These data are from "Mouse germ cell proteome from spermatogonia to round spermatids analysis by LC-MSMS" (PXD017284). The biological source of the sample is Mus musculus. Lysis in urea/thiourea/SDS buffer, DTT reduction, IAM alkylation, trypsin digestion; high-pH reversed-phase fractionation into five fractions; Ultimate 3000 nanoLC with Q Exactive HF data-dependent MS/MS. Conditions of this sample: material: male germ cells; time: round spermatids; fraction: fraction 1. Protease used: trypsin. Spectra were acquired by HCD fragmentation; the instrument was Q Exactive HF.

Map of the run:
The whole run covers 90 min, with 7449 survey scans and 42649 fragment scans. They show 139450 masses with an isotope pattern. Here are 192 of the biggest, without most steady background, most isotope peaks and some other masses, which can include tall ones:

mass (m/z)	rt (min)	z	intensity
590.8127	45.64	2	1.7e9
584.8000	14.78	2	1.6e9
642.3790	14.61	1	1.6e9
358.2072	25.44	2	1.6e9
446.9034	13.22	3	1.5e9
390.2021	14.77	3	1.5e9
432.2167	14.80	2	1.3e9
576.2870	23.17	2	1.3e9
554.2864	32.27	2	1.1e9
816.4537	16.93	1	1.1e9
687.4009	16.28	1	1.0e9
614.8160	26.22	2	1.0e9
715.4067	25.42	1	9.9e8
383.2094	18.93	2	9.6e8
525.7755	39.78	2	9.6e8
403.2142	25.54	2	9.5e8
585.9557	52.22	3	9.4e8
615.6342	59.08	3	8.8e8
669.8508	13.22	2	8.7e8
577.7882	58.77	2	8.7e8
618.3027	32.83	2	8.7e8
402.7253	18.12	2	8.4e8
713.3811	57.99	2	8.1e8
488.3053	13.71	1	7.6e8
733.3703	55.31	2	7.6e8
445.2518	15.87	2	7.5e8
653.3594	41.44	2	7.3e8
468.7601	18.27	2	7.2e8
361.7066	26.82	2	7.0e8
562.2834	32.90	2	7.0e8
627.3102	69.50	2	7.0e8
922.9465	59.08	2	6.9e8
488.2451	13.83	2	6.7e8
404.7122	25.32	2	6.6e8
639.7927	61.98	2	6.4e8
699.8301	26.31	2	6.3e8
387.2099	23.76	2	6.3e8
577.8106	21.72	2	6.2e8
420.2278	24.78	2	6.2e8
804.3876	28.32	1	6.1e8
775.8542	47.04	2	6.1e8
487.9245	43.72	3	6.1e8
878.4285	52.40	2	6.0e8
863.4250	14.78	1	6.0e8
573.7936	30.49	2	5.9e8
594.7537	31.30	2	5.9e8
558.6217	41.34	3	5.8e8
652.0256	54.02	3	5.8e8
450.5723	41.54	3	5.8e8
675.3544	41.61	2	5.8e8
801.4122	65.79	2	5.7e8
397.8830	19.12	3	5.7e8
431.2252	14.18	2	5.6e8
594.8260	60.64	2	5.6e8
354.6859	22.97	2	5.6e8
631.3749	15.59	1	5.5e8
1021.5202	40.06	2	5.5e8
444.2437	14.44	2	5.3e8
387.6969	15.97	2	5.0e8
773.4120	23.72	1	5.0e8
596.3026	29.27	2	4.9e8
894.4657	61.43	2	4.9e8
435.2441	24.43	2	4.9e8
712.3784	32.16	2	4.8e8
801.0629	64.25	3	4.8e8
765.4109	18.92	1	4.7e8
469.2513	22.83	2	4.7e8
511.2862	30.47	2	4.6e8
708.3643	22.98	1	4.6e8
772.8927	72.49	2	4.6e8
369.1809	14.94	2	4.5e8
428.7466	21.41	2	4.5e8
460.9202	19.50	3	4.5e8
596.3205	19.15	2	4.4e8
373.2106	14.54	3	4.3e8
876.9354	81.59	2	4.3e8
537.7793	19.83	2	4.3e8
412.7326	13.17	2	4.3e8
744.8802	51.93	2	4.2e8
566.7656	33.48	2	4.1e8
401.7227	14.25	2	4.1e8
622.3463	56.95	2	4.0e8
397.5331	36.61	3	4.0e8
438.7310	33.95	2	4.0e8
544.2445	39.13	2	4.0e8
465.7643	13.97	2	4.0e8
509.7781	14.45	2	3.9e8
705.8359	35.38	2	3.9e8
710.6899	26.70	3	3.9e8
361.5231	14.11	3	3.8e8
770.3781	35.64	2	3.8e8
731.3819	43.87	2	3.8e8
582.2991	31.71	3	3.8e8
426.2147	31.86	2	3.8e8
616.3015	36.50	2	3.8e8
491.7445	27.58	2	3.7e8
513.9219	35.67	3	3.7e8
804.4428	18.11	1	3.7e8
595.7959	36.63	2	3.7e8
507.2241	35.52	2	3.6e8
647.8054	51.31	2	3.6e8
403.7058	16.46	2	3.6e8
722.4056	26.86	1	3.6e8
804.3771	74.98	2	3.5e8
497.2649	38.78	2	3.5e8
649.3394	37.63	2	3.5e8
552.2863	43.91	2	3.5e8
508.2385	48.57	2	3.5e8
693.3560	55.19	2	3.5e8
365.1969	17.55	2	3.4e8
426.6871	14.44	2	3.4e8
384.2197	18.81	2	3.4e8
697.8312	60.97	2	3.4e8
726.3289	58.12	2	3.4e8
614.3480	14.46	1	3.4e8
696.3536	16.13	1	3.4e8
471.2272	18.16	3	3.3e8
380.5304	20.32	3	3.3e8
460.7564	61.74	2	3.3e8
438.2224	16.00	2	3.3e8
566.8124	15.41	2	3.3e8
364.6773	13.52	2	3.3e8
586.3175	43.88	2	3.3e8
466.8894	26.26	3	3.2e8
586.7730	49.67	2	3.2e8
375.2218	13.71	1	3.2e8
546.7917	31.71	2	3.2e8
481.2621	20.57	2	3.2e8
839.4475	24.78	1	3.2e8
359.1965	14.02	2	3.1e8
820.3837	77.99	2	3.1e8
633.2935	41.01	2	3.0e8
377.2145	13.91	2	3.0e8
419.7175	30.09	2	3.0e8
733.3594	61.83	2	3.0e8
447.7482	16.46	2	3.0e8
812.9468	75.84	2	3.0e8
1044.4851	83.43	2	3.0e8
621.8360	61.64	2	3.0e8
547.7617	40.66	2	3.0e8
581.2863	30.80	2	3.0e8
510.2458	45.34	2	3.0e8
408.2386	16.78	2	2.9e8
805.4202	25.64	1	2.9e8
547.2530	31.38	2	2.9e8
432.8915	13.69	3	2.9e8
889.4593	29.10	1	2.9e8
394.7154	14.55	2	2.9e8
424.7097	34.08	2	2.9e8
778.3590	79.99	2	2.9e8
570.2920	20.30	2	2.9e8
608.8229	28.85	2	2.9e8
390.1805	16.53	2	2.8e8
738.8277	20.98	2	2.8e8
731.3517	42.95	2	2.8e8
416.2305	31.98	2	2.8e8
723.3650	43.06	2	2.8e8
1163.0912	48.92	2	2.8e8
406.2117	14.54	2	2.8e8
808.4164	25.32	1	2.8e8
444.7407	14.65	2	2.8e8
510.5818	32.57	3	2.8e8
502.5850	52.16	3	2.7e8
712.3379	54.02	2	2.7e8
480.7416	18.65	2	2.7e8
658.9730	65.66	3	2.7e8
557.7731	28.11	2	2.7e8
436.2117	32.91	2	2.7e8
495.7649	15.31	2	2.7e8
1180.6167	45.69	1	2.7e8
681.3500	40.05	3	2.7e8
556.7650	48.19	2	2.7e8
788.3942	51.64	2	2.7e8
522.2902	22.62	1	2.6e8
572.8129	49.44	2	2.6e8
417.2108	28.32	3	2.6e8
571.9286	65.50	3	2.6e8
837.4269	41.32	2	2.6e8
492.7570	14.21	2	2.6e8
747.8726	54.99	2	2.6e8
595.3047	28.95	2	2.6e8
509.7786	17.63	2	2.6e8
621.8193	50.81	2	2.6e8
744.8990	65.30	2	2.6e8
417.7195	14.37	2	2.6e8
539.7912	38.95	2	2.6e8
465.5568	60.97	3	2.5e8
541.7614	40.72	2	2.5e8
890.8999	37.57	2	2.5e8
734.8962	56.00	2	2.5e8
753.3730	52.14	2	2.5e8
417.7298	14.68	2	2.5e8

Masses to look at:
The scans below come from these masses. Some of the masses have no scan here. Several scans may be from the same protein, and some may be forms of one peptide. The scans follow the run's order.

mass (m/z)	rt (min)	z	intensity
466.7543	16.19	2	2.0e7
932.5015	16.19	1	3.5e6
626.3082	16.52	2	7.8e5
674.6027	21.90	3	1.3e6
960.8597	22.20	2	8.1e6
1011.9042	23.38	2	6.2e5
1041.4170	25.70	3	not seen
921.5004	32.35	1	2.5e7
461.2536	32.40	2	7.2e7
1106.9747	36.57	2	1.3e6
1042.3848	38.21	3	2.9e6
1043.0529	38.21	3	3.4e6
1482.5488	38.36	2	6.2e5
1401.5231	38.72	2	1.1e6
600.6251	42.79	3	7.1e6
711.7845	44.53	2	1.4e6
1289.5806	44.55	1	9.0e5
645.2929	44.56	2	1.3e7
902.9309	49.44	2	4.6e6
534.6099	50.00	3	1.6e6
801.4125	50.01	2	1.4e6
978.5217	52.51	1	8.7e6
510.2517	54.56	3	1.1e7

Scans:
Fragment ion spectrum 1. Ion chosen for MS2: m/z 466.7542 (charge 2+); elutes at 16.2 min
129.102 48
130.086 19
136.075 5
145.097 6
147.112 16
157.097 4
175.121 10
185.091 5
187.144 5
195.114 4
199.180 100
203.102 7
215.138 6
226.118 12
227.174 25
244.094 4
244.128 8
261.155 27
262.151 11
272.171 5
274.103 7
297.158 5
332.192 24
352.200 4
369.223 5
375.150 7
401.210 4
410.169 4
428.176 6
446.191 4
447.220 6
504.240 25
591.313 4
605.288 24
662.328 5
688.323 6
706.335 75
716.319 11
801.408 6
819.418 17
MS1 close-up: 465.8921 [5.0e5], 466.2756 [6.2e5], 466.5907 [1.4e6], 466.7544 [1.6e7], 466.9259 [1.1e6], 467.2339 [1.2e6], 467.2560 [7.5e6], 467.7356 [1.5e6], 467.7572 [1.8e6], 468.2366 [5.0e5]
Matched peaks: 147.112 y1 +K, 261.155 y2 +N, 332.192 y3 +A, 447.220 y4 +D, 504.240 y5 +G, 605.288 y6 +T, 706.335 y7 +T, 819.418 y8 +L, 227.174 b2 +IL, 129.102 y1-18, 130.086 y1-17, 244.128 y2-17, 688.323 y7-18, 801.408 y8-18, 401.210 y8-18^2+, 199.180 a2, 185.091 internal-TT-18, 187.144 internal-LT-28, 203.102 internal-TT, 215.138 internal-LT, 244.094 internal-GDA, 274.103 internal-TGD, 375.150 internal-TTGD
Suggested sequence: ILTTGDANK
Match confidence: 99%
From: Disintegrin and metalloproteinase domain-containing protein 2 (Adam2, Q60718)

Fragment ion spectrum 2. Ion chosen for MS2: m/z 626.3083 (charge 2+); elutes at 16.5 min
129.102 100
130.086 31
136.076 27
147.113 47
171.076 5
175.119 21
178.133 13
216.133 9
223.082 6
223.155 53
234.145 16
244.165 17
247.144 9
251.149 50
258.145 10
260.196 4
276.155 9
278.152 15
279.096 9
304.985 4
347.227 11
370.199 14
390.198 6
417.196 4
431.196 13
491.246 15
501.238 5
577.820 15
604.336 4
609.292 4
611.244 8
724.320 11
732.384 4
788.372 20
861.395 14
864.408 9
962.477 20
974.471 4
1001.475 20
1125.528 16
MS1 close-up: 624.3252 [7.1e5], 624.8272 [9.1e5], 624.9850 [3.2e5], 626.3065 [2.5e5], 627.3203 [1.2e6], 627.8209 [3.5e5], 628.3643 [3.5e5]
Matched peaks: 147.113 y1 +K, 278.152 y2 +M, 864.408 y7, 1001.475 y8 +H, 501.238 y8^2+, 251.149 b2 +HL, 861.395 b7, 431.196 b7^2+, 974.471 b8 +L, 129.102 y1-18, 130.086 y1-17, 370.199 b3-18, 223.155 a2
Suggested sequence: HLHENTELMK
Match confidence: 99%
From: AP-4 complex subunit epsilon-1 (Ap4e1, Q80V94)

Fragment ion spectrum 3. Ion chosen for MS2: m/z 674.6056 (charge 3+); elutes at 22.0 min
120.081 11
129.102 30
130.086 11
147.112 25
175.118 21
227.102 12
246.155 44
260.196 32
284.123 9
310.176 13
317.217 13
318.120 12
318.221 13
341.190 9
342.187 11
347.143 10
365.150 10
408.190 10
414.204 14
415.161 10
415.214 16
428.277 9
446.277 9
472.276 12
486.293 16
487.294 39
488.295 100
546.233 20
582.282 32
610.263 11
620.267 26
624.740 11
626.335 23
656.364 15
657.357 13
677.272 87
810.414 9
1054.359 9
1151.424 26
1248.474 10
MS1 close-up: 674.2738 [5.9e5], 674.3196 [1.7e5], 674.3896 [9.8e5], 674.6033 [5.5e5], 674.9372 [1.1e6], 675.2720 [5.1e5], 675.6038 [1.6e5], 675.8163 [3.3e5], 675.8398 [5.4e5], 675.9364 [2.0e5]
Matched peaks: 147.112 y1 +K, 408.190 y3 +TC[Carbamidomethyl], 620.267 y5 +PD, 1151.424 y9, 1248.474 y10 +P, 624.740 y10^2+, 546.233 b5, 677.272 b6 +M, 129.102 y1-18, 130.086 y1-17
Suggested sequence: KGC[Carbamidomethyl]AEMPPPC[Carbamidomethyl]C[Carbamidomethyl]NPDTC[Carbamidomethyl]K
Match confidence: 99%
From: Disintegrin and metalloproteinase domain-containing protein 2 (Adam2, Q60718)

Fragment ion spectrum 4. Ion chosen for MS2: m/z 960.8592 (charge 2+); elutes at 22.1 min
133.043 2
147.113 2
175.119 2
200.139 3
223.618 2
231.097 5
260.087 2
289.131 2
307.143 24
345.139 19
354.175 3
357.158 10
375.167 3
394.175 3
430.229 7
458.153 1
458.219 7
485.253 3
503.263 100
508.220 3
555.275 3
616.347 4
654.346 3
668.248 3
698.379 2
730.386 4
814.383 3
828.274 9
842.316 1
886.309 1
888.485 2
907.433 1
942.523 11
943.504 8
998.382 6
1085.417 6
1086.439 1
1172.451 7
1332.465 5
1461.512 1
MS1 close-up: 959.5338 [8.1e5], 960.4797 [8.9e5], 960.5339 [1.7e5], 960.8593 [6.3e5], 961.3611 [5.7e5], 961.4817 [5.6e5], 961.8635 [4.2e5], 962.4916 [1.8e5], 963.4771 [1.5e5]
Matched peaks: 147.113 y1 +K, 307.143 y2 +C[Carbamidomethyl], 394.175 y3 +S, 508.220 y4 +N, 668.248 y5 +C[Carbamidomethyl], 828.274 y6 +C[Carbamidomethyl], 998.382 y8 +GI, 1085.417 y9 +S, 1172.451 y10 +S, 1332.465 y11 +C[Carbamidomethyl], 1461.512 y12 +E, 289.131 y2-18, 260.087 internal-SDG, 133.043 C(cam) immonium
Suggested sequence: LSDGSEC[Carbamidomethyl]SSGIC[Carbamidomethyl]C[Carbamidomethyl]NSC[Carbamidomethyl]K
Match confidence: 99%
From: Disintegrin and metalloproteinase domain-containing protein 2 (Adam2, Q60718)

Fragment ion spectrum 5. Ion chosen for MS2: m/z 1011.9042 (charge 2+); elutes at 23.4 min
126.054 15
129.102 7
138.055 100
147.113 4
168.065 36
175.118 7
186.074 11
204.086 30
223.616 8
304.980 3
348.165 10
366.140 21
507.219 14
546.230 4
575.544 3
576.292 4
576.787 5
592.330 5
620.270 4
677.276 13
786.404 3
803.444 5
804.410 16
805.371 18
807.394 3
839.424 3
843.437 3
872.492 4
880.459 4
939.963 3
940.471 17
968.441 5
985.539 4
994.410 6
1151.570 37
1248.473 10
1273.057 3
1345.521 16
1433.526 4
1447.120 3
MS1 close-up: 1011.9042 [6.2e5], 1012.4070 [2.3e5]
Matched peaks: 147.113 y1 +K, 620.270 y5, 1248.473 y10, 1345.521 y11 +P, 546.230 b5, 677.276 b6 +M, 968.441 b9 +PPP, 129.102 y1-18
Suggested sequence: KGC[Carbamidomethyl]AEMPPPC[Carbamidomethyl]C[Carbamidomethyl]NPDTC[Carbamidomethyl]K as its M+1 isotope
Match confidence: 85%
From: Disintegrin and metalloproteinase domain-containing protein 2 (Adam2, Q60718)

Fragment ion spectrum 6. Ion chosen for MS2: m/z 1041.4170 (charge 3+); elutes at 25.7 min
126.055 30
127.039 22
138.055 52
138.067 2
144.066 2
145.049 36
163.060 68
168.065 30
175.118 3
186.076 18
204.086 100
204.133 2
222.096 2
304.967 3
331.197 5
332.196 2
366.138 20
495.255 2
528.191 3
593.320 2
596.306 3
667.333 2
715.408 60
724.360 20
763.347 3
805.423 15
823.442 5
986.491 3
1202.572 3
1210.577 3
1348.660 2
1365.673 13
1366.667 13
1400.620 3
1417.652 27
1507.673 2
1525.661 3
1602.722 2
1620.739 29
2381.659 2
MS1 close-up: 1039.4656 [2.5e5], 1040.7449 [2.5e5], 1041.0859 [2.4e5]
Matched peaks: 204.133 y2 +GK, 332.196 y3 +Q, 495.255 y4 +Y, 596.306 y5 +T, 667.333 y6 +A, 724.360 y7 +G, 823.442 y8 +V, 986.491 y9 +Y, 1202.572 y11 +TD, 805.423 y8-18, 138.055 ox HexNAc fragment, 144.066 ox HexNAc fragment, 168.065 ox HexNAc-2H2O, 186.076 ox HexNAc-H2O, 204.086 ox HexNAc, 366.138 ox HexHexNAc, 528.191 ox Hex2HexNAc, 1417.652 Y0, 1620.739 Y1
Suggested sequence: N[Glycan:HexNAc2Hex8]TTDYVGATYQGK as its M+2 isotope
Match confidence: 90%
From: Disintegrin and metalloproteinase domain-containing protein 2 (Adam2, Q60718)

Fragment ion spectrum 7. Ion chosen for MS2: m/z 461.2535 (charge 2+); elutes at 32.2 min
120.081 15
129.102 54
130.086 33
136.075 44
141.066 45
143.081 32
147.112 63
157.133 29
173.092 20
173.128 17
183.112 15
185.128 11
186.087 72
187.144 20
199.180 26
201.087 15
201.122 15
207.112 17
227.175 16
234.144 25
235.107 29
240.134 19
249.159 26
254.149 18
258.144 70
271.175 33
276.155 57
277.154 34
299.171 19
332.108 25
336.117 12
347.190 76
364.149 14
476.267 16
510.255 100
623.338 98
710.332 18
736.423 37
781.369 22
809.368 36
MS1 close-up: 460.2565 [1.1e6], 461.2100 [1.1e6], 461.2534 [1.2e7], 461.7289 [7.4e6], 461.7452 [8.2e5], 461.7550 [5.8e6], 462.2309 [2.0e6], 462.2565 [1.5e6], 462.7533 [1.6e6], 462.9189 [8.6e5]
Matched peaks: 147.112 y1 +K, 276.155 y2 +E, 347.190 y3 +A, 510.255 y4 +Y, 623.338 y5 +L, 736.423 y6 +L, 186.087 b3 +GGA, 299.171 b4 +L, 129.102 y1-18, 130.086 y1-17, 258.144 y2-18, 271.175 a4, 157.133 internal-AL-28, 173.092 internal-AE-28, 185.128 internal-AL, 199.180 internal-LL-28, 201.087 internal-AE, 207.112 internal-YA-28, 227.175 internal-LL, 235.107 internal-YA, 249.159 internal-LY-28, 277.154 internal-LY, 364.149 internal-YAE, 136.075 Y immonium
Suggested sequence: GGALLYAEK
Match confidence: 99%
From: Disintegrin and metalloproteinase domain-containing protein 2 (Adam2, Q60718)

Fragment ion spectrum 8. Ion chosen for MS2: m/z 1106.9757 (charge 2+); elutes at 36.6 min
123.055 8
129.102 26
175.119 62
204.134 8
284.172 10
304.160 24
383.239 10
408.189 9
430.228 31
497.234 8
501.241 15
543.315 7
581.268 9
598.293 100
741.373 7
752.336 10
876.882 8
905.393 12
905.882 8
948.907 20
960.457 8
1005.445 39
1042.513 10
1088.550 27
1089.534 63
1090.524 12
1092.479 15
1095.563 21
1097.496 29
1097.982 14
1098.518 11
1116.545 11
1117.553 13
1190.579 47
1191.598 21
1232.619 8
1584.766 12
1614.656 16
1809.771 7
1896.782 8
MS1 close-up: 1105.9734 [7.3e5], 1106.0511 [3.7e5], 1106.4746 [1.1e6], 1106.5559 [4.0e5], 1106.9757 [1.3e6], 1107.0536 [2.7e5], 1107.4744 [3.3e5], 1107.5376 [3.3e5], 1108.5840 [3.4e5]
Matched peaks: 175.119 y1 +R, 501.241 y4 +PND, 598.293 y5 +P, 905.882 y18^2+, 1809.771 b19, 905.393 b19^2+, 581.268 y5-17, 1097.982 precursor-18^2+
Suggested sequence: SDISGSCGISAGGYKECPPNDR
Match confidence: 75%
From: Disintegrin and metalloproteinase domain-containing protein 2 (Adam2, Q60718), if the peptide is right

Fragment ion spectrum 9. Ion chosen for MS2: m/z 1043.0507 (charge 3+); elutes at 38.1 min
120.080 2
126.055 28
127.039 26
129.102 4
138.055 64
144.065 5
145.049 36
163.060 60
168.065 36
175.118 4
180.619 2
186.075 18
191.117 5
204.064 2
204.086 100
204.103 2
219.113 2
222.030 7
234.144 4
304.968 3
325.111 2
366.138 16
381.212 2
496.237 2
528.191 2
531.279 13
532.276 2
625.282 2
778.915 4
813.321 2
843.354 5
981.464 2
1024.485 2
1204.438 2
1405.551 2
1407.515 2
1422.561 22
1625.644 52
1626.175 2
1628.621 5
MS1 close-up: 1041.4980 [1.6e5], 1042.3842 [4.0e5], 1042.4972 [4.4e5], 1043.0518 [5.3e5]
Matched peaks: 234.144 y2 +SK, 381.212 y3 +F, 496.237 y4 +D, 625.282 y5 +E, 843.354 y7 +SM, 219.113 b2 +AF, 129.102 y1-18, 191.117 a2, 138.055 ox HexNAc fragment, 144.065 ox HexNAc fragment, 168.065 ox HexNAc-2H2O, 186.075 ox HexNAc-H2O, 204.086 ox HexNAc, 366.138 ox HexHexNAc, 528.191 ox Hex2HexNAc, 813.321 Y1^2+, 1422.561 Y0, 1625.644 Y1, 120.080 F immonium
Suggested sequence: AFSN[Glycan:HexNAc2Hex8]C[Carbamidomethyl]SMEDFSK as its M+2 isotope
Match confidence: 90%
From: Disintegrin and metalloproteinase domain-containing protein 2 (Adam2, Q60718)

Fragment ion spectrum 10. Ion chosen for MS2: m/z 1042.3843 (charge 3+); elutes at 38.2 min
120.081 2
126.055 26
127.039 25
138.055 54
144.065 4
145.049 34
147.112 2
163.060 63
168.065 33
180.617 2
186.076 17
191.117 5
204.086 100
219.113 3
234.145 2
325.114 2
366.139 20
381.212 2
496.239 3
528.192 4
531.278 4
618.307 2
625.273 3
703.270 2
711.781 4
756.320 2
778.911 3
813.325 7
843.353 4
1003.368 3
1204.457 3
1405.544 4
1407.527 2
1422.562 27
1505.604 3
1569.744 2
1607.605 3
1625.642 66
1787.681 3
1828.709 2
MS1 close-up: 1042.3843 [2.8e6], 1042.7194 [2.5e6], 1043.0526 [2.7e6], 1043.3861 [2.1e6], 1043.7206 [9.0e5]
Matched peaks: 147.112 y1 +K, 234.145 y2 +S, 381.212 y3 +F, 496.239 y4 +D, 756.320 y6 +ME, 843.353 y7 +S, 1204.457 y10 +SNC[Carbamidomethyl], 219.113 b2 +AF, 191.117 a2, 138.055 ox HexNAc fragment, 144.065 ox HexNAc fragment, 168.065 ox HexNAc-2H2O, 186.076 ox HexNAc-H2O, 204.086 ox HexNAc, 366.139 ox HexHexNAc, 528.192 ox Hex2HexNAc, 711.781 Y0^2+, 813.325 Y1^2+, 1422.562 Y0, 1625.642 Y1, 1828.709 Y2, 120.081 F immonium
Suggested sequence: AFSN[Glycan:HexNAc2Hex8]C[Carbamidomethyl]SMEDFSK
Match confidence: 90%
From: Disintegrin and metalloproteinase domain-containing protein 2 (Adam2, Q60718)

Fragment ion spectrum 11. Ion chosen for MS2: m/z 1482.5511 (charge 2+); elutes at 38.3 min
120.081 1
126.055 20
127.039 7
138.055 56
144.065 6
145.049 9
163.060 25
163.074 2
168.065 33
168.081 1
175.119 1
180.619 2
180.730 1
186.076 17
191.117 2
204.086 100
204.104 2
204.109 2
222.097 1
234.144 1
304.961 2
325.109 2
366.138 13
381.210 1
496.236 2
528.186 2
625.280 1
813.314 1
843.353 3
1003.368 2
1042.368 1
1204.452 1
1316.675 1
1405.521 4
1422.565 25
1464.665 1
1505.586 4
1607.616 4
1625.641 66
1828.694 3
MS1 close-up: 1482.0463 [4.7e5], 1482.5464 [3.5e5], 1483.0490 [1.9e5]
Matched peaks: 234.144 y2 +SK, 381.210 y3 +F, 496.236 y4 +D, 625.280 y5 +E, 843.353 y7 +SM, 1003.368 y8 +C[Carbamidomethyl], 1204.452 y10 +SN, 1042.368 b9, 191.117 a2, 138.055 ox HexNAc fragment, 144.065 ox HexNAc fragment, 168.065 ox HexNAc-2H2O, 186.076 ox HexNAc-H2O, 204.086 ox HexNAc, 366.138 ox HexHexNAc, 528.186 ox Hex2HexNAc, 813.314 Y1^2+, 1422.565 Y0, 1625.641 Y1, 1828.694 Y2, 120.081 F immonium
Suggested sequence: AFSN[Glycan:HexNAc2Hex7]C[Carbamidomethyl]SMEDFSK as its M+1 isotope
Match confidence: 90%
From: Disintegrin and metalloproteinase domain-containing protein 2 (Adam2, Q60718)

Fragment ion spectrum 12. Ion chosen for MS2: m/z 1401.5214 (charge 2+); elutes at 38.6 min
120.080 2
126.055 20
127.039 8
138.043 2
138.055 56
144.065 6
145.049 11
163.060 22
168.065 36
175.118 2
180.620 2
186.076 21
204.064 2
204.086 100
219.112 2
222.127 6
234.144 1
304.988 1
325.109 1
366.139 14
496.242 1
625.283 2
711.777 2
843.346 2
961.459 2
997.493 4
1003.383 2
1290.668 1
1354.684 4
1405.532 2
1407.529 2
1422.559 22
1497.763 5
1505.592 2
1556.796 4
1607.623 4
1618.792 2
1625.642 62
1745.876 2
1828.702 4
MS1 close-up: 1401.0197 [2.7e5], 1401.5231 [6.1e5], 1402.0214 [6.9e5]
Matched peaks: 234.144 y2 +SK, 496.242 y4 +DF, 625.283 y5 +E, 843.346 y7 +SM, 1003.383 y8 +C[Carbamidomethyl], 219.112 b2 +AF, 138.055 ox HexNAc fragment, 144.065 ox HexNAc fragment, 168.065 ox HexNAc-2H2O, 186.076 ox HexNAc-H2O, 204.086 ox HexNAc, 366.139 ox HexHexNAc, 711.777 Y0^2+, 1422.559 Y0, 1625.642 Y1, 1828.702 Y2, 120.080 F immonium
Suggested sequence: AFSN[Glycan:HexNAc2Hex6]C[Carbamidomethyl]SMEDFSK as its M+1 isotope
Match confidence: 90%
From: Disintegrin and metalloproteinase domain-containing protein 2 (Adam2, Q60718)

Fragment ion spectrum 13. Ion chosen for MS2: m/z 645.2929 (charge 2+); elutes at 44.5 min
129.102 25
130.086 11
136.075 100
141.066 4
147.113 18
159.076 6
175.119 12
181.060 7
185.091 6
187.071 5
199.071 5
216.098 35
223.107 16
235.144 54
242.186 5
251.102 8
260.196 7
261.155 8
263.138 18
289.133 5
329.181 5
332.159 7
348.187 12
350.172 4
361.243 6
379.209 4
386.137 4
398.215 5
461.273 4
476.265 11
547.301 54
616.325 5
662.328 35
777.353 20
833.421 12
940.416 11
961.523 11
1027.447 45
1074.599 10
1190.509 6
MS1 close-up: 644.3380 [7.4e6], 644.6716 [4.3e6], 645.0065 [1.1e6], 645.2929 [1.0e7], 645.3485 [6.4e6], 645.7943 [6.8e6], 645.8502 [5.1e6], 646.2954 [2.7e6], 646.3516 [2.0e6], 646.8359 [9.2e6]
Matched peaks: 175.119 y1 +R, 476.265 y4 +GIM, 547.301 y5 +A, 662.328 y6 +N[Deamidated], 777.353 y7 +D, 940.416 y8 +Y, 1027.447 y9 +S, 1190.509 y10 +Y, 263.138 b2 +VY, 350.172 b3 +S, 289.133 y2-17, 332.159 b3-18, 235.144 a2, 159.076 internal-N[Deamidated]A-28, 187.071 internal-N[Deamidated]A, 223.107 internal-YS-28, 251.102 internal-YS, 136.075 Y immonium
Suggested sequence: VYSYDN[Deamidated]AGIMR
Match confidence: 99%
From: Disintegrin and metalloproteinase domain-containing protein 2 (Adam2, Q60718)

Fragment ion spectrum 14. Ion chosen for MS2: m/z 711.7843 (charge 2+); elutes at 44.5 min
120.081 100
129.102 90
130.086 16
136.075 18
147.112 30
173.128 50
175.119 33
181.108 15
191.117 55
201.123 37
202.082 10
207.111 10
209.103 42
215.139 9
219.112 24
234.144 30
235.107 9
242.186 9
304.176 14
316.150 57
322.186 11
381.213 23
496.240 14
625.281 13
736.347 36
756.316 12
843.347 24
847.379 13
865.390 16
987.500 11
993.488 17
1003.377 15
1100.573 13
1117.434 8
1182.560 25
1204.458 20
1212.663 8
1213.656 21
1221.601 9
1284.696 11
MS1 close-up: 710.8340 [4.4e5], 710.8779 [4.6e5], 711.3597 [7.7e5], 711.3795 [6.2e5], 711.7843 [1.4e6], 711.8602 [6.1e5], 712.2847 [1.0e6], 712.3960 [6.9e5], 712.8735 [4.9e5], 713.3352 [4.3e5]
Matched peaks: 147.112 y1 +K, 234.144 y2 +S, 381.213 y3 +F, 496.240 y4 +D, 625.281 y5 +E, 756.316 y6 +M, 843.347 y7 +S, 1003.377 y8 +C[Carbamidomethyl], 1117.434 y9 +N, 1204.458 y10 +S, 219.112 b2 +AF, 129.102 y1-18, 130.086 y1-17, 191.117 a2, 120.081 F immonium
Suggested sequence: AFSNC[Carbamidomethyl]SMEDFSK
Match confidence: 99%
From: Disintegrin and metalloproteinase domain-containing protein 2 (Adam2, Q60718)

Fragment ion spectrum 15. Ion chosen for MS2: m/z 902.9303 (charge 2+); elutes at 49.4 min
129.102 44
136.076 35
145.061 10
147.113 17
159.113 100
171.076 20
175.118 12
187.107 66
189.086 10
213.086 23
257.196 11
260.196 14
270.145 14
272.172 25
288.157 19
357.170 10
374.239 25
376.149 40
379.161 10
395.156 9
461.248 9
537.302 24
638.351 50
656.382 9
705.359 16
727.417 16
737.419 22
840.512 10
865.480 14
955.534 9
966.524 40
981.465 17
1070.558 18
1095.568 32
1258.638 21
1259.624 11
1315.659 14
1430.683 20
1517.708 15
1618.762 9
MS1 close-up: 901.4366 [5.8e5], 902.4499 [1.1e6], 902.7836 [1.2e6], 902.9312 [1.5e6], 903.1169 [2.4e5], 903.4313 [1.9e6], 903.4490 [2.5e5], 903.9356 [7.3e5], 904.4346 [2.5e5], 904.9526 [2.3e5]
Matched peaks: 147.113 y1 +K, 260.196 y2 +L, 374.239 y3 +N, 537.302 y4 +Y, 638.351 y5 +T, 737.419 y6 +V, 865.480 y7 +Q, 966.524 y8 +T, 1095.568 y9 +E, 1258.638 y10 +Y, 1315.659 y11 +G, 1430.683 y12 +N[Deamidated], 1517.708 y13 +S, 1618.762 y14 +T, 187.107 b2 +SV, 288.157 b3 +T, 129.102 y1-18, 270.145 b3-18, 159.113 a2, 171.076 internal-TS-18, 189.086 internal-TS, 379.161 internal-TYN, 136.076 Y immonium
Suggested sequence: SVTSN[Deamidated]GYETQVTYNLK
Match confidence: 99%
From: Disintegrin and metalloproteinase domain-containing protein 2 (Adam2, Q60718)

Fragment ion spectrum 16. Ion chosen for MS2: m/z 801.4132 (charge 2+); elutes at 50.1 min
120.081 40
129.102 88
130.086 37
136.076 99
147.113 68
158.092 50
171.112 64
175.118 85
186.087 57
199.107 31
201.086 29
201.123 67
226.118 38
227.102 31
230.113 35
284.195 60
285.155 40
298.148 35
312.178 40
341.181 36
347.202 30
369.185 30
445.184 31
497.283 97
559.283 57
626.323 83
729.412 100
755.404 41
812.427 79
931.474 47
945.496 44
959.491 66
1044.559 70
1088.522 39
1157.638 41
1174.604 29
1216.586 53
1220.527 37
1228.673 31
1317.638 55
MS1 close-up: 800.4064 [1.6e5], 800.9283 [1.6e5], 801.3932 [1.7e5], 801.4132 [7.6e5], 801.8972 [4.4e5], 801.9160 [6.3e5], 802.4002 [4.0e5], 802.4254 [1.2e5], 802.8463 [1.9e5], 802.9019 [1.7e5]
Matched peaks: 147.113 y1 +K, 729.412 y6, 931.474 y8 +SD, 1044.559 y9 +L, 1157.638 y10 +L, 1228.673 y11 +A, 445.184 b6, 129.102 y1-18, 130.086 y1-17, 341.181 internal-PDK
Suggested sequence: GGMGAALLSDPDKIEK
Match confidence: 90%
From: tRNA-dihydrouridine(20) synthase [NAD(P)+]-like (Dus2, Q9D7B1)
Further peaks fit a co-eluting peptide: NAVTQEFGPVPDTAR [z=2] - 175.118 y1, 186.087 b2, 285.155 b3, 347.202 y3, 559.283 y5, 755.404 y7, 812.427 y8, 959.491 y9, 1216.586 y11, 1317.638 y12

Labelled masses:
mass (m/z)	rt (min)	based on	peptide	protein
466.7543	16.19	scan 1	ILTTGDANK	Adam2
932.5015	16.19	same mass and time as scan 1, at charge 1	ILTTGDANK	Adam2
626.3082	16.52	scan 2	HLHENTELMK	Ap4e1
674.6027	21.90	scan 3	KGC[Carbamidomethyl]AEMPPPC[Carbamidomethyl]C[Carbamidomethyl]NPDTC[Carbamidomethyl]K	Adam2
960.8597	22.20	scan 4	LSDGSEC[Carbamidomethyl]SSGIC[Carbamidomethyl]C[Carbamidomethyl]NSC[Carbamidomethyl]K	Adam2
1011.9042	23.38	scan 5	KGC[Carbamidomethyl]AEMPPPC[Carbamidomethyl]C[Carbamidomethyl]NPDTC[Carbamidomethyl]K as its M+1 isotope	Adam2
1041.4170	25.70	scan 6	N[Glycan:HexNAc2Hex8]TTDYVGATYQGK as its M+2 isotope	Adam2
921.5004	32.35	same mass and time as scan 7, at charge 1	GGALLYAEK	Adam2
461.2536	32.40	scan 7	GGALLYAEK	Adam2
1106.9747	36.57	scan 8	SDISGSCGISAGGYKECPPNDR (uncertain)	Adam2, if the peptide is right
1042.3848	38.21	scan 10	AFSN[Glycan:HexNAc2Hex8]C[Carbamidomethyl]SMEDFSK	Adam2
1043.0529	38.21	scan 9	AFSN[Glycan:HexNAc2Hex8]C[Carbamidomethyl]SMEDFSK as its M+2 isotope	Adam2
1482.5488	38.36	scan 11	AFSN[Glycan:HexNAc2Hex7]C[Carbamidomethyl]SMEDFSK as its M+1 isotope	Adam2
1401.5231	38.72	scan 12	AFSN[Glycan:HexNAc2Hex6]C[Carbamidomethyl]SMEDFSK as its M+1 isotope	Adam2
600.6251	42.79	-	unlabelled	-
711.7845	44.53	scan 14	AFSNC[Carbamidomethyl]SMEDFSK	Adam2
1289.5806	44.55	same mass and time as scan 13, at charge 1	VYSYDN[Deamidated]AGIMR	Adam2
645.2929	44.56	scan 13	VYSYDN[Deamidated]AGIMR	Adam2
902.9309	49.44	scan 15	SVTSN[Deamidated]GYETQVTYNLK	Adam2
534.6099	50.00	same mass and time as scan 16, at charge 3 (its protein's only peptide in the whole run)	GGMGAALLSDPDKIEK	Dus2 (rests on one peptide)
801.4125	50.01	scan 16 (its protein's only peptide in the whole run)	GGMGAALLSDPDKIEK	Dus2 (rests on one peptide)
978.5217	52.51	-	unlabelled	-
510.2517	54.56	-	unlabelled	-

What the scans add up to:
- Scans 1, 3, 4, 5, 6, 7, 9, 10, 11, 12, 13, 14 and 15: 8 peptides of Disintegrin and metalloproteinase domain-containing protein 2 (Adam2, Q60718). These scans cover residues 41-56, 78-88, 154-162, 243-251, 279-291, 356-367 and 408-441 of its 735 residues. Scan 8 may belong here too.